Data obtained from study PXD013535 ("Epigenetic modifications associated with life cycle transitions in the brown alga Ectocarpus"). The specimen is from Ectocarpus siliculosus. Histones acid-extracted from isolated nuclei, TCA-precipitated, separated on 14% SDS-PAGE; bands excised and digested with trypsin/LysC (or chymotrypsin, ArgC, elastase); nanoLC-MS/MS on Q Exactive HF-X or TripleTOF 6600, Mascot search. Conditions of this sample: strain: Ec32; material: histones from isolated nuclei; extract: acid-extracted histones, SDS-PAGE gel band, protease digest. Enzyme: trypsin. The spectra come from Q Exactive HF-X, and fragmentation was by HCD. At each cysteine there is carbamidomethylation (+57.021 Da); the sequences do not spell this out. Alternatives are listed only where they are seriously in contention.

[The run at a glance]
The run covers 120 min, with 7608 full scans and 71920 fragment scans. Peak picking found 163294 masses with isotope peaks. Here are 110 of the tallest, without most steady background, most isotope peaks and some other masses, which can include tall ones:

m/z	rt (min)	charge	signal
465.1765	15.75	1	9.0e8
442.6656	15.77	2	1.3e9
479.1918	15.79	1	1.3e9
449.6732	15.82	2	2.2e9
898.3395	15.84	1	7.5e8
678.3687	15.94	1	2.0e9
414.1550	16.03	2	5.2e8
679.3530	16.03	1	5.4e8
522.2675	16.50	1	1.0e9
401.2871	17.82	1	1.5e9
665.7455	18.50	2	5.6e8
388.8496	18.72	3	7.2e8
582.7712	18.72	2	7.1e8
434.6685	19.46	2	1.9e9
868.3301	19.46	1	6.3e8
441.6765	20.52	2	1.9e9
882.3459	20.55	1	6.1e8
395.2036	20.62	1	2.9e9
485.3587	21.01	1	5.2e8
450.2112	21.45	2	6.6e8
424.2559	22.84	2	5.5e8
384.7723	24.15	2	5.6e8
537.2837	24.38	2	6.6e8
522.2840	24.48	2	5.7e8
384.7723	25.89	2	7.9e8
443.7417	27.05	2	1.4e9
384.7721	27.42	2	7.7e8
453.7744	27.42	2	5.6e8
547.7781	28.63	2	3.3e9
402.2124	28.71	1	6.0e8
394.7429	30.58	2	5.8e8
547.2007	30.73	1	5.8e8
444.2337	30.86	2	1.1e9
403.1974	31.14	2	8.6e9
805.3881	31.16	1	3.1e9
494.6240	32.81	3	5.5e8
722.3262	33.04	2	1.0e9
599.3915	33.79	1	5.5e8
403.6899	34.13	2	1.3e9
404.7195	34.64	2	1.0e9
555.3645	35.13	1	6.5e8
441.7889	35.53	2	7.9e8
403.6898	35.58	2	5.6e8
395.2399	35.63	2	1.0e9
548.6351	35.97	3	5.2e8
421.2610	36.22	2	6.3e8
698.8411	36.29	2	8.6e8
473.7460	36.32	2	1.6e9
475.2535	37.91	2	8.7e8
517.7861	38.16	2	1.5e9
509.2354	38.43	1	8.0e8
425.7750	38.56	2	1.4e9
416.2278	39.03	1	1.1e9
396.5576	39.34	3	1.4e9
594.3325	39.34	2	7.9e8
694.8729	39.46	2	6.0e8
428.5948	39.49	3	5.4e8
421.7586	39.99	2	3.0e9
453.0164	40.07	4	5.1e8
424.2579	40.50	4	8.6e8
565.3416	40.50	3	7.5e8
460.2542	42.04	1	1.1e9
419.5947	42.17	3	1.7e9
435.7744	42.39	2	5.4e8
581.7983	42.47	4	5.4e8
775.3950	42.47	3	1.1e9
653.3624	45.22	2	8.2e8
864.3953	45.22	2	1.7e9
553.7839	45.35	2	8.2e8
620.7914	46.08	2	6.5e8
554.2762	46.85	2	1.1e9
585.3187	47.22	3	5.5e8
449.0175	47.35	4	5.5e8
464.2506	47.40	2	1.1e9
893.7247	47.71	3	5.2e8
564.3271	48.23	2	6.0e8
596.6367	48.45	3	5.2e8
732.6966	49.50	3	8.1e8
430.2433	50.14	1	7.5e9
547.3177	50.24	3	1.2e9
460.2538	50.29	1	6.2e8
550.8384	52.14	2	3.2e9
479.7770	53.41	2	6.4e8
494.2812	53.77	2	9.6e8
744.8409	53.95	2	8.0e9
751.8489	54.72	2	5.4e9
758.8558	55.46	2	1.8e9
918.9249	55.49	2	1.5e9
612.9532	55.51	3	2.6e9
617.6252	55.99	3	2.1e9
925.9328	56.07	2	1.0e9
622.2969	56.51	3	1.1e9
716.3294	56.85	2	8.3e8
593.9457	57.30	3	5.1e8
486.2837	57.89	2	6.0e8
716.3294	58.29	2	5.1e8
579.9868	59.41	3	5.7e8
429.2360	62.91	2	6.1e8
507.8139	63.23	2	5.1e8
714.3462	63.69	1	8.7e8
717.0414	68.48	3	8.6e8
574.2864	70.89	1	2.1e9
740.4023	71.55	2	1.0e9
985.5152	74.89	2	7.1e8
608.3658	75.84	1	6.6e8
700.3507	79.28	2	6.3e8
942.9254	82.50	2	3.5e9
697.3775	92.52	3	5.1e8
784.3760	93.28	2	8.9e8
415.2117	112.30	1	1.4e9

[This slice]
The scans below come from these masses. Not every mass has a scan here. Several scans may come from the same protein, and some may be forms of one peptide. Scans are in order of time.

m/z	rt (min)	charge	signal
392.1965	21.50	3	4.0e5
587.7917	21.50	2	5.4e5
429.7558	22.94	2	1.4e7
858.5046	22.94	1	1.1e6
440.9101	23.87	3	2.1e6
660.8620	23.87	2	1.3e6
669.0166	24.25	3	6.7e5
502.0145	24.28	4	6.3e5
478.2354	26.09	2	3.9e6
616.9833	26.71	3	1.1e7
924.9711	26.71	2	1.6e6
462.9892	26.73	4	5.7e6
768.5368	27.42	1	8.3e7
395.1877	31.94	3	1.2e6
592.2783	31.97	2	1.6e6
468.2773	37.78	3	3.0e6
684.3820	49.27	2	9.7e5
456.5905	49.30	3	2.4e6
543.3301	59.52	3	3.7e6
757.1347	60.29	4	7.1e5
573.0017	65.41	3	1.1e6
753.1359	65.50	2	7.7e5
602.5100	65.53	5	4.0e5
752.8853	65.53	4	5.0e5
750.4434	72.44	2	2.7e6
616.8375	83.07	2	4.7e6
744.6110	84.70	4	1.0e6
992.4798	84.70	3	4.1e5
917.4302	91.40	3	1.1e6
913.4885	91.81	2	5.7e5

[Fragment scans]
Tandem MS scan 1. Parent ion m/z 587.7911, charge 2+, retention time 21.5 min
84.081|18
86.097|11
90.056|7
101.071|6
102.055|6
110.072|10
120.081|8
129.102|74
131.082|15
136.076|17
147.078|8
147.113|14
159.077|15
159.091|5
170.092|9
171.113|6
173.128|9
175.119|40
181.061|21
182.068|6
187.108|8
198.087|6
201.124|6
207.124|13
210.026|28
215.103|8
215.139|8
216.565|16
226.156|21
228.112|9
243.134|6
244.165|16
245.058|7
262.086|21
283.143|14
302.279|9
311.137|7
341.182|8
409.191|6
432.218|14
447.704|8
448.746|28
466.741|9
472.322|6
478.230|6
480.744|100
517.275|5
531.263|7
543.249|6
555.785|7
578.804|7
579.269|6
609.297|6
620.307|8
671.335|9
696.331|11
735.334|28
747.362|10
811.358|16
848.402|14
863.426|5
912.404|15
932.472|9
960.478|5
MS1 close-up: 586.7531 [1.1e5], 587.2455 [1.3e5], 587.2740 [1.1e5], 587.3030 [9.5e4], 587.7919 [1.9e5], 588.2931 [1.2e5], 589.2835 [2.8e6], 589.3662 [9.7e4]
Fragment ions: {"y1 +K": 147.113, "y2 +P": 244.165, "y4 +SM[+15.9949]": 478.230, "y6 +AA": 620.307, "y7 +D": 735.334, "y8 +K": 863.426, "y8^2": 432.218, "y9 +P": 960.478, "y9^2": 480.744, "b2 +VD": 215.103, "y1-H2O": 129.102, "y2-H2O": 226.156, "y5-H2O": 531.263, "y7-CH4SO": 671.335, "y9-CH4SO^2": 448.746, "a2": 187.108, "int. DPK": 341.182, "Imm-K-NH3": 84.081}
Call: VDPKDAASM[+15.9949]PK
Conf.: 95%

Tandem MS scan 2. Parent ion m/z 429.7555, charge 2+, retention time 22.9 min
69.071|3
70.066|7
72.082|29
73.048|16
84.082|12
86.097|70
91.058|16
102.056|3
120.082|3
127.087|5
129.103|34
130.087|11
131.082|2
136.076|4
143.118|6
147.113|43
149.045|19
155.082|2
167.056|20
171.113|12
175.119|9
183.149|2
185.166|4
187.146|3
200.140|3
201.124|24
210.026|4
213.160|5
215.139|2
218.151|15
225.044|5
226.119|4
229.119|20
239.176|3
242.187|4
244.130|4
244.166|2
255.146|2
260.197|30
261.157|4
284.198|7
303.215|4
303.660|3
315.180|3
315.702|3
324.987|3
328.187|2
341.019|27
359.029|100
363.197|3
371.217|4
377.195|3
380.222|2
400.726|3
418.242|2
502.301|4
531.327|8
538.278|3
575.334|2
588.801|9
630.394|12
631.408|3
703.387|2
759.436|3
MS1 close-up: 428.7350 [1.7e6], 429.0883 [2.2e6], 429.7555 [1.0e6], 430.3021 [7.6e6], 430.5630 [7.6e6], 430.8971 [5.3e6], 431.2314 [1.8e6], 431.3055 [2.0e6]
Fragment ions: {"y1 +K": 147.113, "y2 +R": 303.215, "y3 +D": 418.242, "y4 +L": 531.327, "y5 +V": 630.394, "y5^2": 315.702, "y6 +E": 759.436, "y6^2": 380.222, "b2 +VE": 229.119, "b3 +V": 328.187, "y1-H2O": 129.103, "y1-NH3": 130.087, "y6-H2O^2": 371.217, "a2": 201.124, "Imm-V": 72.082, "Imm-K-NH3": 84.082, "Imm-L/I": 86.097, "Imm-E": 102.056}
Call: VEVLDRK
Conf.: 99%

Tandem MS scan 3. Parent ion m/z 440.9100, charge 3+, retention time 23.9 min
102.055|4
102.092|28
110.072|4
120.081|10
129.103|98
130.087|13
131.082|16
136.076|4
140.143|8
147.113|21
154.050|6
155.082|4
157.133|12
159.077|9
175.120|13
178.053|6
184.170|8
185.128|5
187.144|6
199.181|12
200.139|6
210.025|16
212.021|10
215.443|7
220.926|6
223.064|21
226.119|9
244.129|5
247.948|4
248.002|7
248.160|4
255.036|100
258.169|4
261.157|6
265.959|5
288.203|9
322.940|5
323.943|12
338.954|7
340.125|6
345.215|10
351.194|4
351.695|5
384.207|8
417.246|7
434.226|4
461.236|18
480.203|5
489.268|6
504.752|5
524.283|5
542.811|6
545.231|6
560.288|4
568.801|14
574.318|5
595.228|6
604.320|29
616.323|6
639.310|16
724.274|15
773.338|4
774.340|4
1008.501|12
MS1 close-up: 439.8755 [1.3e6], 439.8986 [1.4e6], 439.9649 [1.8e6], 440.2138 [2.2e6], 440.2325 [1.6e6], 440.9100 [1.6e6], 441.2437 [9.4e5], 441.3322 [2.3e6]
Fragment ions: {"y1 +K": 147.113, "y2 +N": 261.157, "y2^2": 131.082, "y4 +EV": 489.268, "y8": 1008.501, "y8^2": 504.752, "y9^2 +K": 568.801, "y10^2 +A": 604.320, "b2 +IA": 185.128, "y1-H2O": 129.103, "y1-NH3": 130.087, "y2-NH3": 244.129, "y9-NH3^2": 560.288, "a2": 157.133, "Imm-E": 102.055, "Imm-F": 120.081}
Call: IAKDEFKEVNK
Conf.: 99%

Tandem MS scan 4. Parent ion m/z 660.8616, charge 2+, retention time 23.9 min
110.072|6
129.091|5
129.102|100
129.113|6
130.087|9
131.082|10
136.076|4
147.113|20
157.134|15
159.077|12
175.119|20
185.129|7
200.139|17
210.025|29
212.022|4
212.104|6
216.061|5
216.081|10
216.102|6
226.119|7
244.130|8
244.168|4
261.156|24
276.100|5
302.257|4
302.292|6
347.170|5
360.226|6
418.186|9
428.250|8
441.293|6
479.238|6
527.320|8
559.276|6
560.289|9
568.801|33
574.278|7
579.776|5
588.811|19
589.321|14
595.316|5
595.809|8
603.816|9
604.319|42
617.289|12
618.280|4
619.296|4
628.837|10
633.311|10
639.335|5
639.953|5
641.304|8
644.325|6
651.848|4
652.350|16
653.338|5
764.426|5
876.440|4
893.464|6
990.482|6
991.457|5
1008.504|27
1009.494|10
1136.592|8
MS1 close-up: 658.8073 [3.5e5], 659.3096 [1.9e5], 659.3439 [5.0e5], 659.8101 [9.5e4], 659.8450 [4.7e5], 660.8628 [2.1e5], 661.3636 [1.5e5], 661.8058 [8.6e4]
Same neutral mass as scan 3, in a different charge state and at about the same time. Shared peaks include that scan's b2, y1, y2, y8, y9^2 and y10^2.
Fragment ions: {"y1 +K": 147.113, "y2 +N": 261.156, "y3 +V": 360.226, "y6 +FKE": 764.426, "y7 +E": 893.464, "y8 +D": 1008.504, "y9 +K": 1136.592, "y9^2": 568.801, "y10^2 +A": 604.319, "b2 +IA": 185.129, "b4 +KD": 428.250, "y1-H2O": 129.102, "y1-NH3": 130.087, "y2-NH3": 244.130, "y7-NH3": 876.440, "y8-H2O": 990.482, "y9-NH3^2": 560.289, "y10-H2O^2": 595.316, "y10-NH3^2": 595.809, "a2": 157.134, "p-H2O^2": 651.848, "p-NH3^2": 652.350}
Call: IAKDEFKEVNK
Conf.: 99%

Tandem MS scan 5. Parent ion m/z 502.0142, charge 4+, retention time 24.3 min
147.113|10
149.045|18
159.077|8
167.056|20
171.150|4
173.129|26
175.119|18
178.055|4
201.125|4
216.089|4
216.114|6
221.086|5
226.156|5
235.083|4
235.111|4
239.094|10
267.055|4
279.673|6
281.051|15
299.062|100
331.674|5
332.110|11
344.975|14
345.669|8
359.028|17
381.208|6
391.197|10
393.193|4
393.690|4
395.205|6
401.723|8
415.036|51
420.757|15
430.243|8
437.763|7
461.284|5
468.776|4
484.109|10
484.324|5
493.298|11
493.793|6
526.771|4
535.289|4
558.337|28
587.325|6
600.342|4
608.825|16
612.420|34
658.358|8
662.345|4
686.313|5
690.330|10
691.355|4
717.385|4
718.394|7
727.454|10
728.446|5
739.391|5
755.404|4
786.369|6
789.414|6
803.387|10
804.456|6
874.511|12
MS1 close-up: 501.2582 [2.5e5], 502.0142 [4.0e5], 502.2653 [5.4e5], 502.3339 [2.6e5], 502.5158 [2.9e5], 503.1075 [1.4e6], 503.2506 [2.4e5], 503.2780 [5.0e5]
Fragment ions: {"y1 +R": 175.119, "y4 +TGK": 461.284, "y5 +P": 558.337, "y5^2": 279.673, "y8^2 +GPK": 420.757, "y10^2 +ND": 535.289, "y11^2 +F": 608.825, "y12^2 +V": 658.358, "y14^2 +GH": 755.404, "y16^3 +HL": 587.325, "b7": 690.330, "b7^2": 345.669, "b8 +V": 789.414, "b8^2": 395.205, "y10-NH3^2": 526.771}
Call: SGTHLGHVFNDGPKPTGKR
Conf.: 99%

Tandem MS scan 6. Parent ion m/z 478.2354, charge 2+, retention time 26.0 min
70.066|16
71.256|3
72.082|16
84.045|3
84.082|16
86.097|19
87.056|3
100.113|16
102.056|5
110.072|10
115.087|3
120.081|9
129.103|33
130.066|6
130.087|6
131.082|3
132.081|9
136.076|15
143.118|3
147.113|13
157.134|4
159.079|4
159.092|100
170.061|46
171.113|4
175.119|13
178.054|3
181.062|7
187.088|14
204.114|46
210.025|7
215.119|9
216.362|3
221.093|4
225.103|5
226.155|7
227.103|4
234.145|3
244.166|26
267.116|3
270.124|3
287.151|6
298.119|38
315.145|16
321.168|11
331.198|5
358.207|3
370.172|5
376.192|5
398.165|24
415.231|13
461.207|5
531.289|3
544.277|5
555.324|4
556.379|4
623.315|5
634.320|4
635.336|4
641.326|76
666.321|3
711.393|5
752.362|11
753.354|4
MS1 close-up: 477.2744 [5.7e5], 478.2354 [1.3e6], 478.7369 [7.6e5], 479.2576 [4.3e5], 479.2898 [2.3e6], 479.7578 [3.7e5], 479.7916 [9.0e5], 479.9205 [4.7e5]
Fragment ions: {"y1 +K": 147.113, "y2 +P": 244.166, "y3 +N": 358.207, "y4 +G": 415.231, "y5 +E": 544.277, "y6 +P": 641.326, "y6^2": 321.168, "b2 +WQ": 315.145, "y1-H2O": 129.103, "y1-NH3": 130.087, "y2-H2O": 226.155, "y6-H2O": 623.315, "y7-NH3": 752.362, "y7-H2O^2": 376.192, "b2-NH3": 298.119, "a2": 287.151, "int. PE": 227.103, "int. PEGN": 398.165, "Imm-P": 70.066, "Imm-E-H2O": 84.045, "Imm-K-NH3": 84.082, "Imm-N": 87.056, "Imm-E": 102.056, "Imm-W": 159.092}
Call: WQPEGNPK
Conf.: 99%

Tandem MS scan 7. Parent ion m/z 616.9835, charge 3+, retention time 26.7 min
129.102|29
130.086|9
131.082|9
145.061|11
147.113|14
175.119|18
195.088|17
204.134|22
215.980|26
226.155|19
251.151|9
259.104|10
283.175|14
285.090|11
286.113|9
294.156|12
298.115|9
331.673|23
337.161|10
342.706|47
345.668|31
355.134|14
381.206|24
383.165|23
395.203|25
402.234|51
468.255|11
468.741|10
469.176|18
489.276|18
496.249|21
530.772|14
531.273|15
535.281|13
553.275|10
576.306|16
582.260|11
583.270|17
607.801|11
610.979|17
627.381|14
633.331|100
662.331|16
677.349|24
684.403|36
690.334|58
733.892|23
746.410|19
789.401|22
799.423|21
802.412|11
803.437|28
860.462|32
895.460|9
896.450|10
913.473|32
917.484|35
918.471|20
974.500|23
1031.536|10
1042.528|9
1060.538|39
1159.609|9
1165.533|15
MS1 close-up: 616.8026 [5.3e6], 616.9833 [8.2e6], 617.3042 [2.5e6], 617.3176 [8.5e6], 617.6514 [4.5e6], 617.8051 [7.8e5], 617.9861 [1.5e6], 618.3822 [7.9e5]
Against scan 5, the neutral mass is about 156.10 Da lighter. Recurring here: scan 5's b7, b7^2, b8 and b8^2. Moved by the same mass, divided by the ion's charge: scan 5's y5 to 402.234 (y4 here), y8^2 to 342.706 (y7^2 here), y11^2 to 530.772 (y10^2 here), y14^2 to 677.349 (y13^2 here), y16^3 to 535.281 (y15^3 here).
Fragment ions: {"y1 +K": 147.113, "y2 +G": 204.134, "y4 +PT": 402.234, "y6 +PK": 627.381, "y7 +G": 684.403, "y7^2": 342.706, "y8 +D": 799.423, "y9 +N": 913.473, "y10 +F": 1060.538, "y10^2": 530.772, "y11 +V": 1159.609, "y13^2 +GH": 677.349, "y14^2 +L": 733.892, "y15^2 +H": 802.412, "y15^3": 535.281, "b2 +SG": 145.061, "b4 +TH": 383.165, "b5 +L": 496.249, "b6 +G": 553.275, "b7 +H": 690.334, "b7^2": 345.668, "b8 +V": 789.401, "b8^2": 395.203, "b9^2 +F": 468.741, "b11 +ND": 1165.533, "b11^2": 583.270, "y1-H2O": 129.102, "y1-NH3": 130.086, "y9-H2O": 895.460, "y9-NH3": 896.450, "y10-H2O": 1042.528, "b9-H2O": 918.471, "a5": 468.255, "a7": 662.331, "p-H2O^3": 610.979, "int. GH": 195.088, "int. PK": 226.155, "int. HL": 251.151, "int. GPK": 283.175, "int. GHV": 294.156, "y10^2+i": 531.273}
Call: SGTHLGHVFNDGPKPTGK
Conf.: 99%

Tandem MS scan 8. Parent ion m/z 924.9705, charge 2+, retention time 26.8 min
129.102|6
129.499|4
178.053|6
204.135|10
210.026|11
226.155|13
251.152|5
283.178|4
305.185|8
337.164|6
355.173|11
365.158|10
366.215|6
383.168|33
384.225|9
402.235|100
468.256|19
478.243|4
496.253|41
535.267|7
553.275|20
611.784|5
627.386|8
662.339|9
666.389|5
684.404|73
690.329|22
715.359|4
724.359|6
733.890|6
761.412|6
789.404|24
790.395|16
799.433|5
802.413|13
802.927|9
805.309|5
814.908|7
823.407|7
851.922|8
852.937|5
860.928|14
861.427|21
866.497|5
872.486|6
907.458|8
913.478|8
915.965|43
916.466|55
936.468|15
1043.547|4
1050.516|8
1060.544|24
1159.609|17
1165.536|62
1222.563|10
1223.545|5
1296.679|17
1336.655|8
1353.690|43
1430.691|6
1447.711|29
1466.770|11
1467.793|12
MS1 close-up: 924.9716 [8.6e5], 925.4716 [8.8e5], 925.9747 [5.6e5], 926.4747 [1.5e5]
The same neutral mass as scan 7, in a different charge state and at about the same time. Recurring here: that scan's y6, y7, y8, y9, y10, y11, y14^2 and y15^2.
Fragment ions: {"y2 +GK": 204.135, "y3 +T": 305.185, "y4 +P": 402.235, "y6 +PK": 627.386, "y7 +G": 684.404, "y8 +D": 799.433, "y9 +N": 913.478, "y10 +F": 1060.544, "y11 +V": 1159.609, "y12 +H": 1296.679, "y13 +G": 1353.690, "y14 +L": 1466.770, "y14^2": 733.890, "y15^2 +H": 802.413, "y16^2 +T": 852.937, "b4": 383.168, "b5 +L": 496.253, "b6 +G": 553.275, "b7 +H": 690.329, "b8 +V": 789.404, "b9 +F": 936.468, "b10 +N": 1050.516, "b11 +D": 1165.536, "b12 +G": 1222.563, "b12^2": 611.784, "b14 +PK": 1447.711, "b14^2": 724.359, "b16^2 +PT": 823.407, "b17^2 +G": 851.922, "y1-H2O": 129.102, "y4-H2O": 384.225, "y7-H2O": 666.389, "y13-NH3": 1336.655, "b4-H2O": 365.158, "b5-H2O": 478.243, "b6-H2O": 535.267, "b14-NH3": 1430.691, "b14-H2O^2": 715.359, "b16-NH3^2": 814.908, "a4": 355.173, "a5": 468.256, "a7": 662.339, "p-H2O^2": 915.965, "p-NH3^2": 916.466, "int. PK": 226.155, "int. HL": 251.152, "int. GPK": 283.178}
Call: SGTHLGHVFNDGPKPTGK
Conf.: 99%

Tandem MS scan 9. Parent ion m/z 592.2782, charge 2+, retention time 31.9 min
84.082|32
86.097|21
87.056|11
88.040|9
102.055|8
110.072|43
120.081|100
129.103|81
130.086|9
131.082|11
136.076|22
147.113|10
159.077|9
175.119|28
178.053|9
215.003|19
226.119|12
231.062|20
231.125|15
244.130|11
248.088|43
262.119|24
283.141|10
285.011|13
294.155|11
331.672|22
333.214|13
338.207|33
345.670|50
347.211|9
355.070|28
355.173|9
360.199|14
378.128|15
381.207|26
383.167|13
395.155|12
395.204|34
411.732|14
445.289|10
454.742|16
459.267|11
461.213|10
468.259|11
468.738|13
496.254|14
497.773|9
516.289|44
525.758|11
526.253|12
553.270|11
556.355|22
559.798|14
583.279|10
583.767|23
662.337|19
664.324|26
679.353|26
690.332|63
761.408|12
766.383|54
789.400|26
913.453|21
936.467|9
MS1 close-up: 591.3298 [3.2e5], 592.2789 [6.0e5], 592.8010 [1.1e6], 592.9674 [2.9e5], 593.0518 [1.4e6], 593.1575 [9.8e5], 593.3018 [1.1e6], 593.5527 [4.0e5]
Against scan 8, this peptide measures about 665.38 Da lighter. Recurring here: that scan's b4, b5, b6, b7, b8 and b9. Shifted by that mass: scan 8's y9 to 248.088 (y2 here), y10 to 395.155 (y3 here).
Fragment ions: {"y2 +ND": 248.088, "y3 +F": 395.155, "b4": 383.167, "b5 +L": 496.254, "b6 +G": 553.270, "b7 +H": 690.332, "b7^2": 345.670, "b8 +V": 789.400, "b8^2": 395.204, "b9 +F": 936.467, "b9^2": 468.738, "b10^2 +N": 525.758, "y2-NH3": 231.062, "y3-NH3": 378.128, "y8-NH3^2": 461.213, "a4": 355.173, "a5": 468.259, "a7": 662.337, "a8": 761.408, "p-H2O^2": 583.279, "p-NH3^2": 583.767, "int. GHV": 294.155, "Imm-L/I": 86.097, "Imm-N": 87.056, "Imm-D": 88.040, "Imm-H": 110.072, "Imm-F": 120.081}
Call: SGTHLGHVFND
Conf.: 99%

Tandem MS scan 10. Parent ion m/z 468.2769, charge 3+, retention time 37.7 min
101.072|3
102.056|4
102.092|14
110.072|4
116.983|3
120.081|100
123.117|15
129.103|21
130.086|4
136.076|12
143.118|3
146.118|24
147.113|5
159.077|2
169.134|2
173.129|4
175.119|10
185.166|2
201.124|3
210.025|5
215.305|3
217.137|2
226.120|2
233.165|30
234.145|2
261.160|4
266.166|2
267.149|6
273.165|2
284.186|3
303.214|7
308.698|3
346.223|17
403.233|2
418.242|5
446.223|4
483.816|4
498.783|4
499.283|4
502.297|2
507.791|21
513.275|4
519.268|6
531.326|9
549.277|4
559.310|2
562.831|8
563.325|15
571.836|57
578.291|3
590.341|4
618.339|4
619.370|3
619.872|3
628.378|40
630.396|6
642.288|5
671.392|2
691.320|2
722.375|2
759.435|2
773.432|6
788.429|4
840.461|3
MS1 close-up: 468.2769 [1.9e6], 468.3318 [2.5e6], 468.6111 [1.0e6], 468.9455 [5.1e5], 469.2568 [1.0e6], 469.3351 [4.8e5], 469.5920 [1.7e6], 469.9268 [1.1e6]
Compared with scan 2, the neutral mass is about 544.31 Da heavier. Shared peaks include scan 2's y1, y2, y3, y4, y5 and y6. Moved by the same mass: scan 2's b2 to 773.432 (b6 here).
Fragment ions: {"y1 +K": 147.113, "y2 +R": 303.214, "y3 +D": 418.242, "y4 +L": 531.326, "y4^2": 266.166, "y5 +V": 630.396, "y6 +E": 759.435, "y9^2 +QRV": 571.836, "y10^2 +L": 628.378, "b2 +FL": 261.160, "b4^2 +QR": 273.165, "b6 +VE": 773.432, "y1-H2O": 129.103, "y1-NH3": 130.086, "y9-H2O^2": 562.831, "y9-NH3^2": 563.325, "y10-H2O^2": 619.370, "a2": 233.165, "int. QRVE": 513.275, "Imm-Q": 101.072, "Imm-E": 102.056, "Imm-F": 120.081, "y10-H2O^2+i": 619.872}
Call: FLQRVEVLDRK
Conf.: 99%

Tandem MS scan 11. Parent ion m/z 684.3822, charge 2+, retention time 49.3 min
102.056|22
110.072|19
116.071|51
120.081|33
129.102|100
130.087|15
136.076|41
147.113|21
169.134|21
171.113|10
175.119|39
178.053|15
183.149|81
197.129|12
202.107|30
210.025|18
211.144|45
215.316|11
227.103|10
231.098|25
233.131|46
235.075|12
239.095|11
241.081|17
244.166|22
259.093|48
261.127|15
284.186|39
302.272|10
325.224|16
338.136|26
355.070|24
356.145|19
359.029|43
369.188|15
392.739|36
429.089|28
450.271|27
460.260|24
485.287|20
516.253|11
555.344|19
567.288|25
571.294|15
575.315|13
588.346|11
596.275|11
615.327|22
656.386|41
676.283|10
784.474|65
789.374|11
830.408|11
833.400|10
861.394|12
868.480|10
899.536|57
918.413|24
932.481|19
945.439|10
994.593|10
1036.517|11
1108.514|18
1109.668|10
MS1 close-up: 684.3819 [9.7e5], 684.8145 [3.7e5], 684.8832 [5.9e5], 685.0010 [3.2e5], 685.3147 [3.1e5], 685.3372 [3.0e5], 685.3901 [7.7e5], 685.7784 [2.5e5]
Fragment ions: {"y1 +P": 116.071, "y2 +K": 244.166, "y5 +PSF": 575.315, "y8 +PVK": 899.536, "y8^2": 450.271, "y10 +PL": 1109.668, "y10^2": 555.344, "b2 +EE": 259.093, "b3 +P": 356.145, "y4-H2O": 460.260, "y7-H2O": 784.474, "y7-H2O^2": 392.739, "b2-H2O": 241.081, "b3-H2O": 338.136, "a1": 102.056, "a2": 231.098, "int. PVK": 325.224, "Imm-F": 120.081}
Call: EEPLPVKPSFKP
Conf.: 99%

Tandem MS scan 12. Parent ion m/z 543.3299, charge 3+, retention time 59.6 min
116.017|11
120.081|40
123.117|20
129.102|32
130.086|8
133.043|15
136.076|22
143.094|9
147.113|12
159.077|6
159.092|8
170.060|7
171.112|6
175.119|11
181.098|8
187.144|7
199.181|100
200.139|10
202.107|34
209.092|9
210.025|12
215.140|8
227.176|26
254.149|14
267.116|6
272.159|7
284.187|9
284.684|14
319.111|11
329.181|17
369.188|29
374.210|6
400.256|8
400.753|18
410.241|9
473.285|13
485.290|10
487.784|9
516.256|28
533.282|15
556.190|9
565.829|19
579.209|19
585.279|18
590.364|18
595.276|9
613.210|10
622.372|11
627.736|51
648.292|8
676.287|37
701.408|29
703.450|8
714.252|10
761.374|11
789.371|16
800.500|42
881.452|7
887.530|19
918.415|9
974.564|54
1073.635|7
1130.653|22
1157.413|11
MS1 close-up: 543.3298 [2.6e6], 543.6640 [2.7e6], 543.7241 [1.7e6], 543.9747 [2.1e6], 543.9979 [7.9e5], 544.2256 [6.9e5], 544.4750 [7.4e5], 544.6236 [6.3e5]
Fragment ions: {"y1 +K": 147.113, "y5": 590.364, "y6 +L": 703.450, "y7 +P": 800.500, "y7^2": 400.753, "y8 +S": 887.530, "y9 +S": 974.564, "y9^2": 487.784, "y10 +V": 1073.635, "y11 +G": 1130.653, "y11^2": 565.829, "y12^2 +I": 622.372, "y14^2 +GT": 701.408, "b2 +LI": 227.176, "y1-H2O": 129.102, "y1-NH3": 130.086, "y3-NH3^2": 200.139, "a2": 199.181, "int. IGT-H2O": 254.149, "int. IGT": 272.159, "int. GTIG": 329.181}
Call: LIGTIGVSSPLSSIRK
Conf.: 99%

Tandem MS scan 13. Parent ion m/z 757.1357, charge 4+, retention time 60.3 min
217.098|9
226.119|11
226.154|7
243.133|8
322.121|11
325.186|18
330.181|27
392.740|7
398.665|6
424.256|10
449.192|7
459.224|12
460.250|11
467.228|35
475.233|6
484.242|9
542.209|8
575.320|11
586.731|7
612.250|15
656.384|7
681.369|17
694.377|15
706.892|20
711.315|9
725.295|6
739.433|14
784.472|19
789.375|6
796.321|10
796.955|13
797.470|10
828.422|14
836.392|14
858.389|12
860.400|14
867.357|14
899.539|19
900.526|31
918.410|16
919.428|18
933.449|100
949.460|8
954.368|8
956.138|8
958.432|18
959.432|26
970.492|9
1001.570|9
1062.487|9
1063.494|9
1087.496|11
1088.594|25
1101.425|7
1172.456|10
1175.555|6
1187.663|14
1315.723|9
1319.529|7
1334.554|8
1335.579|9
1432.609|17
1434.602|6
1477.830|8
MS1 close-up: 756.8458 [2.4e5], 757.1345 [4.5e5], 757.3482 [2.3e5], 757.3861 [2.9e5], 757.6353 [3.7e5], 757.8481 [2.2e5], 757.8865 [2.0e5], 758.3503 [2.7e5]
Fragment ions: {"y5": 575.320, "y8 +PVK": 899.539, "y14^2": 796.955, "b5": 725.295, "b6 +A": 796.321, "b6^2": 398.665, "b7 +A": 867.357, "b9 +SM[+15.9949]": 1101.425, "b10 +A": 1172.456, "b10^2": 586.731, "b11 +F": 1319.529, "b12 +I": 1432.609, "b16^2": 958.432, "b18^2 +PL": 1063.494, "b25^3": 970.492, "y2-H2O": 226.154, "y4-H2O": 460.250, "y7-H2O": 784.472, "y7-H2O^2": 392.740, "y13-H2O": 1477.830, "y13-H2O^2": 739.433, "b9-H2O^2": 542.209, "int. PKEE": 484.242, "int. PKEEPL": 694.377}
Call: RYCMNAASM[+15.9949]AFIPKEEPLPVKPSFKP picked at isotope +1
Conf.: 90%

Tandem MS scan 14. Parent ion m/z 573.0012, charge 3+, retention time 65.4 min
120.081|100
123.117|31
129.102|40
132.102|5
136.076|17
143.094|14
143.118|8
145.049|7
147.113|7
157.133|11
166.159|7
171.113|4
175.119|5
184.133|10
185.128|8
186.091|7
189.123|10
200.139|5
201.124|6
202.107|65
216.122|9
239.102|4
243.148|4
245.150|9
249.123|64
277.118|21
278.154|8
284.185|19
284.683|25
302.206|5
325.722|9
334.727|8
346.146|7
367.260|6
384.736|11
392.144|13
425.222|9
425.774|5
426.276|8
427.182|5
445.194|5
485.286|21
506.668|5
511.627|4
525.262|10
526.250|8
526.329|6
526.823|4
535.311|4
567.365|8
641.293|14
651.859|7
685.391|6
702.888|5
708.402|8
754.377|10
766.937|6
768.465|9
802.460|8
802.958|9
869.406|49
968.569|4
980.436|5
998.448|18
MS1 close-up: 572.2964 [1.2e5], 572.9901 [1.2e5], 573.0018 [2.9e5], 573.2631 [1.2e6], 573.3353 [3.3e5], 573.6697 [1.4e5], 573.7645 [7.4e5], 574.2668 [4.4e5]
Against scan 4, this peptide measures about 396.27 Da heavier. The peaks in common include that scan's b2. Moved by the same mass, divided by the ion's charge: scan 4's y9^2 to 766.937 (y13^2 here), y10^2 to 802.460 (y14^2 here).
Fragment ions: {"y1 +I": 132.102, "y2 +G": 189.123, "y3 +L": 302.206, "y12^2": 702.888, "y13^2 +K": 766.937, "y13^3": 511.627, "y14^2 +A": 802.460, "b2 +IA": 185.128, "b11^2": 651.859, "b12^2 +I": 708.402, "y2-H2O": 171.113, "a2": 157.133, "Imm-F": 120.081, "y14^2+i": 802.958}
Call: IAKDEFKEVNKILGI
Conf.: 99%
Probable second peptide in the scan: FEDIDTFMK (2+, m/z 573.26): y1 147.113, b2 277.118, y2 278.154, b3 392.144, y3 425.222, y5 641.293, y6 754.377, y7 869.406, y8 998.448

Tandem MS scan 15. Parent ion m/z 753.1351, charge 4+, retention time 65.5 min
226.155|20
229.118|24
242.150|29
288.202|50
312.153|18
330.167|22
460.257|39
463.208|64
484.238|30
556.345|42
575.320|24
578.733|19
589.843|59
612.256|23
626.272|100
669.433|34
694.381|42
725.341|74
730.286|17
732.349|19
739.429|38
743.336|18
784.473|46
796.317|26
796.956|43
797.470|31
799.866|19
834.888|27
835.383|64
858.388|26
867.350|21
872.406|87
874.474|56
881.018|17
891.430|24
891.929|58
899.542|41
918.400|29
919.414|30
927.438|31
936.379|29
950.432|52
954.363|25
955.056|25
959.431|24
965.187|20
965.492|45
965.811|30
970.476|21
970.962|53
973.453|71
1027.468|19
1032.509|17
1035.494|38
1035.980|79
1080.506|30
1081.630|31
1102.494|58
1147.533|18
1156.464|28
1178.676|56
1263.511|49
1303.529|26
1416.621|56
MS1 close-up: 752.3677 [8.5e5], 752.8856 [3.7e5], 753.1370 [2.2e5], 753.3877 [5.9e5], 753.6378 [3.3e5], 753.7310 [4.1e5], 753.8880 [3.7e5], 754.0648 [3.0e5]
Fragment ions: {"y5": 575.320, "y8 +PVK": 899.542, "y14^2": 796.956, "b6": 796.317, "b7 +A": 867.350, "b10 +SMA": 1156.464, "b10^2": 578.733, "b11 +F": 1303.529, "b12 +I": 1416.621, "b16^2": 950.432, "y2-H2O": 226.155, "y4-H2O": 460.257, "y7-H2O": 784.473, "y13-H2O^2": 739.429, "b8-H2O": 936.379, "int. PKEE": 484.238}
Call: RYCMNAASMAFIPKEEPLPVKPSFKP picked at isotope +1
Conf.: 90%

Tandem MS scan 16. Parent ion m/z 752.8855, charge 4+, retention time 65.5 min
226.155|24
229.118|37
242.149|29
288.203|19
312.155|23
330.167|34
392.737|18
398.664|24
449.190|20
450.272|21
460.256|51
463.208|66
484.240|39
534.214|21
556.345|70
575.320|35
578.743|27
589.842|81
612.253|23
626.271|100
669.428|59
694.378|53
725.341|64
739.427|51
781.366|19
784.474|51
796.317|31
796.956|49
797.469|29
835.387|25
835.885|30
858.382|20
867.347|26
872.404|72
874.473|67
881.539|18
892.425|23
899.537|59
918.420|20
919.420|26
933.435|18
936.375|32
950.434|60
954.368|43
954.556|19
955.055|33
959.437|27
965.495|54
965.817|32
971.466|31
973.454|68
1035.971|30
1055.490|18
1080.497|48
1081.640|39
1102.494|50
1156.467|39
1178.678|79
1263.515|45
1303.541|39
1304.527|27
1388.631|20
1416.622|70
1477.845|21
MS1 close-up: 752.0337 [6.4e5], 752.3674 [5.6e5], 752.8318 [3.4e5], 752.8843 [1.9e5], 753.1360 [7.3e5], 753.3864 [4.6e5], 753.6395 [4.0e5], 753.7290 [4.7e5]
Compared with scan 11, the neutral mass is about 1640.76 Da heavier. Shared peaks include scan 11's y5, y8 and y8^2.
Fragment ions: {"y5": 575.320, "y8 +PVK": 899.537, "y8^2": 450.272, "y14^2": 796.956, "b6": 796.317, "b6^2": 398.664, "b10": 1156.467, "b10^2": 578.743, "b11 +F": 1303.541, "b12 +I": 1416.622, "b16^2": 950.434, "b18^2 +PL": 1055.490, "y2-H2O": 226.155, "y4-H2O": 460.256, "y7-H2O": 784.474, "y7-H2O^2": 392.737, "y13-H2O": 1477.845, "y13-H2O^2": 739.427, "b8-H2O": 936.375, "b9-H2O^2": 534.214, "a12": 1388.631, "int. PKEE": 484.240, "int. PKEEPL": 694.378}
Call: RYCMNAASMAFIPKEEPLPVKPSFKP
Conf.: 90%

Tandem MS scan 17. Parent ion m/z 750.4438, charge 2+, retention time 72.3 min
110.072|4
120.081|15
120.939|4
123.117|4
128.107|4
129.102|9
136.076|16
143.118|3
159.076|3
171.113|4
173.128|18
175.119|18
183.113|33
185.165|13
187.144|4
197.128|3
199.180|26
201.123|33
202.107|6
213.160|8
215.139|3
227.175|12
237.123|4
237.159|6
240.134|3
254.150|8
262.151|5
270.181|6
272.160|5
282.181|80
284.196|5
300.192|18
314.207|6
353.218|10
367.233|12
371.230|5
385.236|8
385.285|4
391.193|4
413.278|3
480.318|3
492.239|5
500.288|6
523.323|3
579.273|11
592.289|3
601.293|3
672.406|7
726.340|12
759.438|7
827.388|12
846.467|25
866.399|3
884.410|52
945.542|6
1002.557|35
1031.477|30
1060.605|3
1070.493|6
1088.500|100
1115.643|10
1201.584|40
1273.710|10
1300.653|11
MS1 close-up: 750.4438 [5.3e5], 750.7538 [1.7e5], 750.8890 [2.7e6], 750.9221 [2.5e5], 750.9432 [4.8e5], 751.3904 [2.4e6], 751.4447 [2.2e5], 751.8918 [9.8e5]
Relative to scan 12, this peptide measures about 128.09 Da lighter. Shared peaks include that scan's b2. Shifted by that mass: that scan's y7 to 672.406 (y6 here), y8 to 759.438 (y7 here), y9 to 846.467 (y8 here), y10 to 945.542 (y9 here), y11 to 1002.557 (y10 here).
Fragment ions: {"y1 +R": 175.119, "y6": 672.406, "y7 +S": 759.438, "y8 +S": 846.467, "y9 +V": 945.542, "y10 +G": 1002.557, "y11 +I": 1115.643, "y13 +GT": 1273.710, "b2 +LI": 227.175, "b3 +G": 284.196, "b4-H2O": 367.233, "b5-H2O": 480.318, "a2": 199.180, "int. IGT-H2O": 254.150, "int. IGV": 270.181, "int. IGT": 272.160, "int. TIGV": 371.230}
Call: LIGTIGVSSPLSSIR
Conf.: 99%

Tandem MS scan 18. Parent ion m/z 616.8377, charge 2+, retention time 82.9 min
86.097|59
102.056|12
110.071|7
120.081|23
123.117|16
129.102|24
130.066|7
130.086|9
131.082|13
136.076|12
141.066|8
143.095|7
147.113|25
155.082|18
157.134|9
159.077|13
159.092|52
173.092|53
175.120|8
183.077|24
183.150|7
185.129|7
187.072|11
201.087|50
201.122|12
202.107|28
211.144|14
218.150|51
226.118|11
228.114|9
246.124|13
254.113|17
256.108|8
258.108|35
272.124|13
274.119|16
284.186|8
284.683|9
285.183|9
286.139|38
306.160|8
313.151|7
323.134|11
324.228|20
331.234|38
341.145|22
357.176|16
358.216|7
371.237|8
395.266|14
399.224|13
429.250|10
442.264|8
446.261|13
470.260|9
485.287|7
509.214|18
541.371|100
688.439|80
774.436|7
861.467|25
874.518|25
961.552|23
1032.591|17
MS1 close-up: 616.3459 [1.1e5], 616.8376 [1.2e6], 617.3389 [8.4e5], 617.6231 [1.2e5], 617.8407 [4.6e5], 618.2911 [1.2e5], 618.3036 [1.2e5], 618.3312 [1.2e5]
Fragment ions: {"y1 +K": 147.113, "y2 +A": 218.150, "y3 +L": 331.234, "y5 +PL": 541.371, "y6 +F": 688.439, "y7 +W": 874.518, "y8 +S": 961.552, "y9 +A": 1032.591, "b2 +EA": 201.087, "b3 +A": 272.124, "y1-H2O": 129.102, "y1-NH3": 130.086, "y2-NH3": 201.122, "y7-NH3^2": 429.250, "b2-H2O": 183.077, "b3-H2O": 254.113, "b4-H2O": 341.145, "a1": 102.056, "a2": 173.092, "int. AS-CO": 131.082, "int. AS-H2O": 141.066, "int. LA-CO": 157.134, "int. AS": 159.077, "int. PL-CO": 183.150, "int. LA": 185.129, "int. PL": 211.144, "int. SW-CO": 246.124, "int. SW-H2O": 256.108, "int. SW": 274.119, "int. PLL": 324.228, "int. PLLA": 395.266, "Imm-L/I": 86.097, "Imm-F": 120.081, "Imm-W": 159.092}
Call: EAASWFPLLAK
Conf.: 99%

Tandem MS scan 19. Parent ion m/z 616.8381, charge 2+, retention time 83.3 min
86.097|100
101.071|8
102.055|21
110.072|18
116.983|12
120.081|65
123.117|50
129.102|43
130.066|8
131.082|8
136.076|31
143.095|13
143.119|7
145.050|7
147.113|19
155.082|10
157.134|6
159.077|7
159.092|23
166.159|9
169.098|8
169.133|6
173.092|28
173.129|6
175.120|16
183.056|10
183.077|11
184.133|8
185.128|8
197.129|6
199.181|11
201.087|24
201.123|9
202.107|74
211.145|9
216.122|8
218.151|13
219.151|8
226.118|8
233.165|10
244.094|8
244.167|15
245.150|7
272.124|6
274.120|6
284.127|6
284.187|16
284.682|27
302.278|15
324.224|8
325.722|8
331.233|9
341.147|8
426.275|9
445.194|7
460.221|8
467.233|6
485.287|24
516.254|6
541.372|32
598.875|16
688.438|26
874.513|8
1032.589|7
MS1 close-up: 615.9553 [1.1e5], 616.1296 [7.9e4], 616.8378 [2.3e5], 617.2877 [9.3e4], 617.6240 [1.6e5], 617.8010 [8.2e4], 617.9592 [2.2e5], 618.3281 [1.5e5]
The same precursor as scan 18 and at about the same time. Recurring here: that scan's b3, y1, y2, y3, y5, y6, y7 and y9.
Fragment ions: {"y1 +K": 147.113, "y2 +A": 218.151, "y3 +L": 331.233, "y5 +PL": 541.372, "y6 +F": 688.438, "y7 +W": 874.513, "y9 +AS": 1032.589, "b2 +EA": 201.087, "b3 +A": 272.124, "y1-H2O": 129.102, "y2-NH3": 201.123, "b2-H2O": 183.077, "b4-H2O": 341.147, "a1": 102.055, "a2": 173.092, "Imm-L/I": 86.097, "Imm-F": 120.081, "Imm-W": 159.092}
Call: EAASWFPLLAK
Conf.: 99%

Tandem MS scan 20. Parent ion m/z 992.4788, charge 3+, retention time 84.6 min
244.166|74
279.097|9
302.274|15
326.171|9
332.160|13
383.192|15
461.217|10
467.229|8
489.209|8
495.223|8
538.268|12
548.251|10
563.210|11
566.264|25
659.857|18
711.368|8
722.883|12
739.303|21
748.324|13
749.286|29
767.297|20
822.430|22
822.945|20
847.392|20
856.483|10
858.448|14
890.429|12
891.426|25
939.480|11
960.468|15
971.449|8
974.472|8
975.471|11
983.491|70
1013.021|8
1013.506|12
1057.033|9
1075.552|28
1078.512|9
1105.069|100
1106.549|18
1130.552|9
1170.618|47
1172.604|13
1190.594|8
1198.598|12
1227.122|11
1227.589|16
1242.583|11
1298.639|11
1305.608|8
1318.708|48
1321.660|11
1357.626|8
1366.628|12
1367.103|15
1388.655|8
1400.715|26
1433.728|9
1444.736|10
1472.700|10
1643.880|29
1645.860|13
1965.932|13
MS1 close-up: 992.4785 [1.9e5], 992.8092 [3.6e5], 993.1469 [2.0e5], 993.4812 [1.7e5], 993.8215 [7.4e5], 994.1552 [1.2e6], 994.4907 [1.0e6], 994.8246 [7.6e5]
Fragment ions: {"y2 +PK": 244.166, "y7": 856.483, "y11": 1318.708, "y11^2": 659.857, "y12 +D": 1433.728, "y14 +PI": 1643.880, "y14^2": 822.430, "y16^2 +YA": 939.480, "y17^2 +F": 1013.021, "y19^2 +PS": 1105.069, "b2 +YD": 279.097, "b7": 767.297, "b24^2": 1366.628, "b6-H2O": 563.210, "b7-H2O": 749.286, "b24-H2O^2": 1357.626, "a7": 739.303, "int. PID": 326.171, "int. PSF": 332.160, "int. PSFY": 495.223}
Call: YDSGTGWPSFYAPIDPEHVIERVDPK
Conf.: 90%
Probable second peptide in the scan: GIYPAVDPLDSTSTM[+15.9949]LQPLIVGDEHYK (3+, m/z 992.50): y6 748.324, y7 847.392, y8 960.468, y10 1170.618

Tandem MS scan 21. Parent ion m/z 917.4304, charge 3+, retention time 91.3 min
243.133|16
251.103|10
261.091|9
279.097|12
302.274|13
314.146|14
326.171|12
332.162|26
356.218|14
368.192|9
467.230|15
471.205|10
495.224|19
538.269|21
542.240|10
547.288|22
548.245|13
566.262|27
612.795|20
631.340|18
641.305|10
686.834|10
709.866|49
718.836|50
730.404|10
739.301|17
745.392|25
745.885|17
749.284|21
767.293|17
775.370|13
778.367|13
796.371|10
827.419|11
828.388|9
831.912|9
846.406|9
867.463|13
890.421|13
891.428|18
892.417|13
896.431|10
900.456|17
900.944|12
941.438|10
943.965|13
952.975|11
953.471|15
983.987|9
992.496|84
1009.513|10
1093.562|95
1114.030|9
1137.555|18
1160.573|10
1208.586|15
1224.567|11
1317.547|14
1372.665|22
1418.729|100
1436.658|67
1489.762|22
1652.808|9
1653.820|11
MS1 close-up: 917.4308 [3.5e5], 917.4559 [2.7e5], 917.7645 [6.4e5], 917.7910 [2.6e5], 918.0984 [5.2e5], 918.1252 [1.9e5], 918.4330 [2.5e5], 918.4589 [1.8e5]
Relative to scan 20, the neutral mass is about 225.15 Da lighter. Recurring here: scan 20's b2 and b7. Shifted by that mass, divided by the ion's charge: scan 20's y7 to 631.340 (y5 here), y11 to 1093.562 (y9 here), y11^2 to 547.288 (y9^2 here), y12 to 1208.586 (y10 here), y14 to 1418.729 (y12 here).
Fragment ions: {"y5": 631.340, "y6 +V": 730.404, "y7 +H": 867.463, "y9 +PE": 1093.562, "y9^2": 547.288, "y10 +D": 1208.586, "y12 +PI": 1418.729, "y12^2": 709.866, "y13 +A": 1489.762, "y13^2": 745.392, "y14 +Y": 1652.808, "y15^2 +F": 900.456, "y16^2 +S": 943.965, "y17^2 +P": 992.496, "y19^2 +GW": 1114.030, "b2 +YD": 279.097, "b7": 767.293, "y17-NH3^2": 983.987, "b2-H2O": 261.091, "b7-H2O": 749.284, "a2": 251.103, "a7": 739.301, "int. IE": 243.133, "int. PID": 326.171, "int. PSF": 332.162, "int. PSFY": 495.224, "int. PSFYA": 566.262, "y14+i": 1653.820}
Call: YDSGTGWPSFYAPIDPEHVIERVD
Conf.: 99%

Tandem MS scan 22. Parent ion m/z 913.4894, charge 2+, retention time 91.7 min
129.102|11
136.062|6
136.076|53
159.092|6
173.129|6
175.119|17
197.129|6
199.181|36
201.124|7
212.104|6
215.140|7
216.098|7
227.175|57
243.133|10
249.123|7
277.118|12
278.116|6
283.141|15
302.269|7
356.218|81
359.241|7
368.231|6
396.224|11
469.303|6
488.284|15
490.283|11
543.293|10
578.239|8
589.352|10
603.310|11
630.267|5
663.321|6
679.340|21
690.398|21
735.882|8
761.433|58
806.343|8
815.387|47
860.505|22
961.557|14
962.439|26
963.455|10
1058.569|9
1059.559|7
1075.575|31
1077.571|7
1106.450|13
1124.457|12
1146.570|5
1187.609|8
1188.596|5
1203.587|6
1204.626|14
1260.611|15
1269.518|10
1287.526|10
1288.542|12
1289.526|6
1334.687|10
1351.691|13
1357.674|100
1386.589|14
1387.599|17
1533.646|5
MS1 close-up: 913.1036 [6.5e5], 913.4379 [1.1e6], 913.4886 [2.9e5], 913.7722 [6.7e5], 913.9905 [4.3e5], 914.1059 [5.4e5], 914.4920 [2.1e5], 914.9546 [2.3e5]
Fragment ions: {"y1 +R": 175.119, "y4 +LAE": 488.284, "y5 +D": 603.310, "y7 +PD": 815.387, "y10 +ALF": 1146.570, "y11 +G": 1203.587, "y12 +G": 1260.611, "y13 +P": 1357.674, "y13^2": 679.340, "y14^2 +L": 735.882, "b2 +IL": 227.175, "b3 +E": 356.218, "b4 +L": 469.303, "a2": 199.181, "int. PGG": 212.104, "int. LE-CO": 215.140, "int. LE": 243.133, "int. PGGA": 283.141, "int. PGGAL": 396.224, "int. PGGALF": 543.293}
Call: ILELPGGALFPDDLAER
Conf.: 99%

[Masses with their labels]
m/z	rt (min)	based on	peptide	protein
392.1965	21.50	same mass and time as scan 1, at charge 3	VDPKDAASM[+15.9949]PK	Peptide-methionine (R)-S-oxide reductase (D7G6H6)
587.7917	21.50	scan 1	VDPKDAASM[+15.9949]PK	Peptide-methionine (R)-S-oxide reductase (D7G6H6)
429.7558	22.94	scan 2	VEVLDRK	Peptide-methionine (R)-S-oxide reductase (D7G6H6)
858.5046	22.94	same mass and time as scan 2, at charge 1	VEVLDRK	Peptide-methionine (R)-S-oxide reductase (D7G6H6)
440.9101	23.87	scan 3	IAKDEFKEVNK	Uncharacterized protein (D7FH27)
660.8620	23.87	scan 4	IAKDEFKEVNK	Uncharacterized protein (D7FH27)
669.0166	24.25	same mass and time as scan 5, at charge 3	SGTHLGHVFNDGPKPTGKR	Peptide-methionine (R)-S-oxide reductase (D7G6H6)
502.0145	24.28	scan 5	SGTHLGHVFNDGPKPTGKR	Peptide-methionine (R)-S-oxide reductase (D7G6H6)
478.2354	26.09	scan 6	WQPEGNPK	Uncharacterized protein (D7FH27)
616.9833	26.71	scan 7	SGTHLGHVFNDGPKPTGK	Peptide-methionine (R)-S-oxide reductase (D7G6H6)
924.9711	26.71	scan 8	SGTHLGHVFNDGPKPTGK	Peptide-methionine (R)-S-oxide reductase (D7G6H6)
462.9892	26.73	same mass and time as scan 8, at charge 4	SGTHLGHVFNDGPKPTGK	Peptide-methionine (R)-S-oxide reductase (D7G6H6)
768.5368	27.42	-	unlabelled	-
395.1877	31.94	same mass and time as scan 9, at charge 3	SGTHLGHVFND	Peptide-methionine (R)-S-oxide reductase (D7G6H6)
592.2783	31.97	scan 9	SGTHLGHVFND	Peptide-methionine (R)-S-oxide reductase (D7G6H6)
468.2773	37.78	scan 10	FLQRVEVLDRK	Peptide-methionine (R)-S-oxide reductase (D7G6H6)
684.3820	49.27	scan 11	EEPLPVKPSFKP	Peptide-methionine (R)-S-oxide reductase (D7G6H6)
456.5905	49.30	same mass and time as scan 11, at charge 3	EEPLPVKPSFKP	Peptide-methionine (R)-S-oxide reductase (D7G6H6)
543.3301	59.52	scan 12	LIGTIGVSSPLSSIRK	Uncharacterized protein (D7FH27)
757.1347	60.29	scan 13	RYCMNAASM[+15.9949]AFIPKEEPLPVKPSFKP picked at isotope +1	Peptide-methionine (R)-S-oxide reductase (D7G6H6)
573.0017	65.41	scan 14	IAKDEFKEVNKILGI	Uncharacterized protein (D7FH27)
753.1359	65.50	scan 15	RYCMNAASMAFIPKEEPLPVKPSFKP picked at isotope +1	Peptide-methionine (R)-S-oxide reductase (D7G6H6)
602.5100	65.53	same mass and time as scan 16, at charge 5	RYCMNAASMAFIPKEEPLPVKPSFKP	Peptide-methionine (R)-S-oxide reductase (D7G6H6)
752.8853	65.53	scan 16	RYCMNAASMAFIPKEEPLPVKPSFKP	Peptide-methionine (R)-S-oxide reductase (D7G6H6)
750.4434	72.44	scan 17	LIGTIGVSSPLSSIR	Uncharacterized protein (D7FH27)
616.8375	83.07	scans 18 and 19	EAASWFPLLAK	Uncharacterized protein (D7FH27)
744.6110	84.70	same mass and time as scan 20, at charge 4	YDSGTGWPSFYAPIDPEHVIERVDPK	Peptide-methionine (R)-S-oxide reductase (D7G6H6)
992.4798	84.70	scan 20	YDSGTGWPSFYAPIDPEHVIERVDPK	Peptide-methionine (R)-S-oxide reductase (D7G6H6)
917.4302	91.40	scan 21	YDSGTGWPSFYAPIDPEHVIERVD	Peptide-methionine (R)-S-oxide reductase (D7G6H6)
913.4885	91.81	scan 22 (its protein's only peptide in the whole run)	ILELPGGALFPDDLAER	EF-hand domain-containing protein (D7FRH5) (rests on one peptide)

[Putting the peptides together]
- Scans 1, 2, 5, 7, 8, 9, 10, 11, 13, 15, 16, 20 and 21: 10 peptides of Peptide-methionine (R)-S-oxide reductase (Esi_0075_0020, D7G6H6). These scans cover residues 160-247 of its 247 residues.
- Scans 3, 4, 6, 12, 14, 17, 18 and 19: 6 peptides of Uncharacterized protein (Esi_0104_0077, D7FH27). These scans cover residues 121-139, 166-181 and 249-263 of its 263 residues.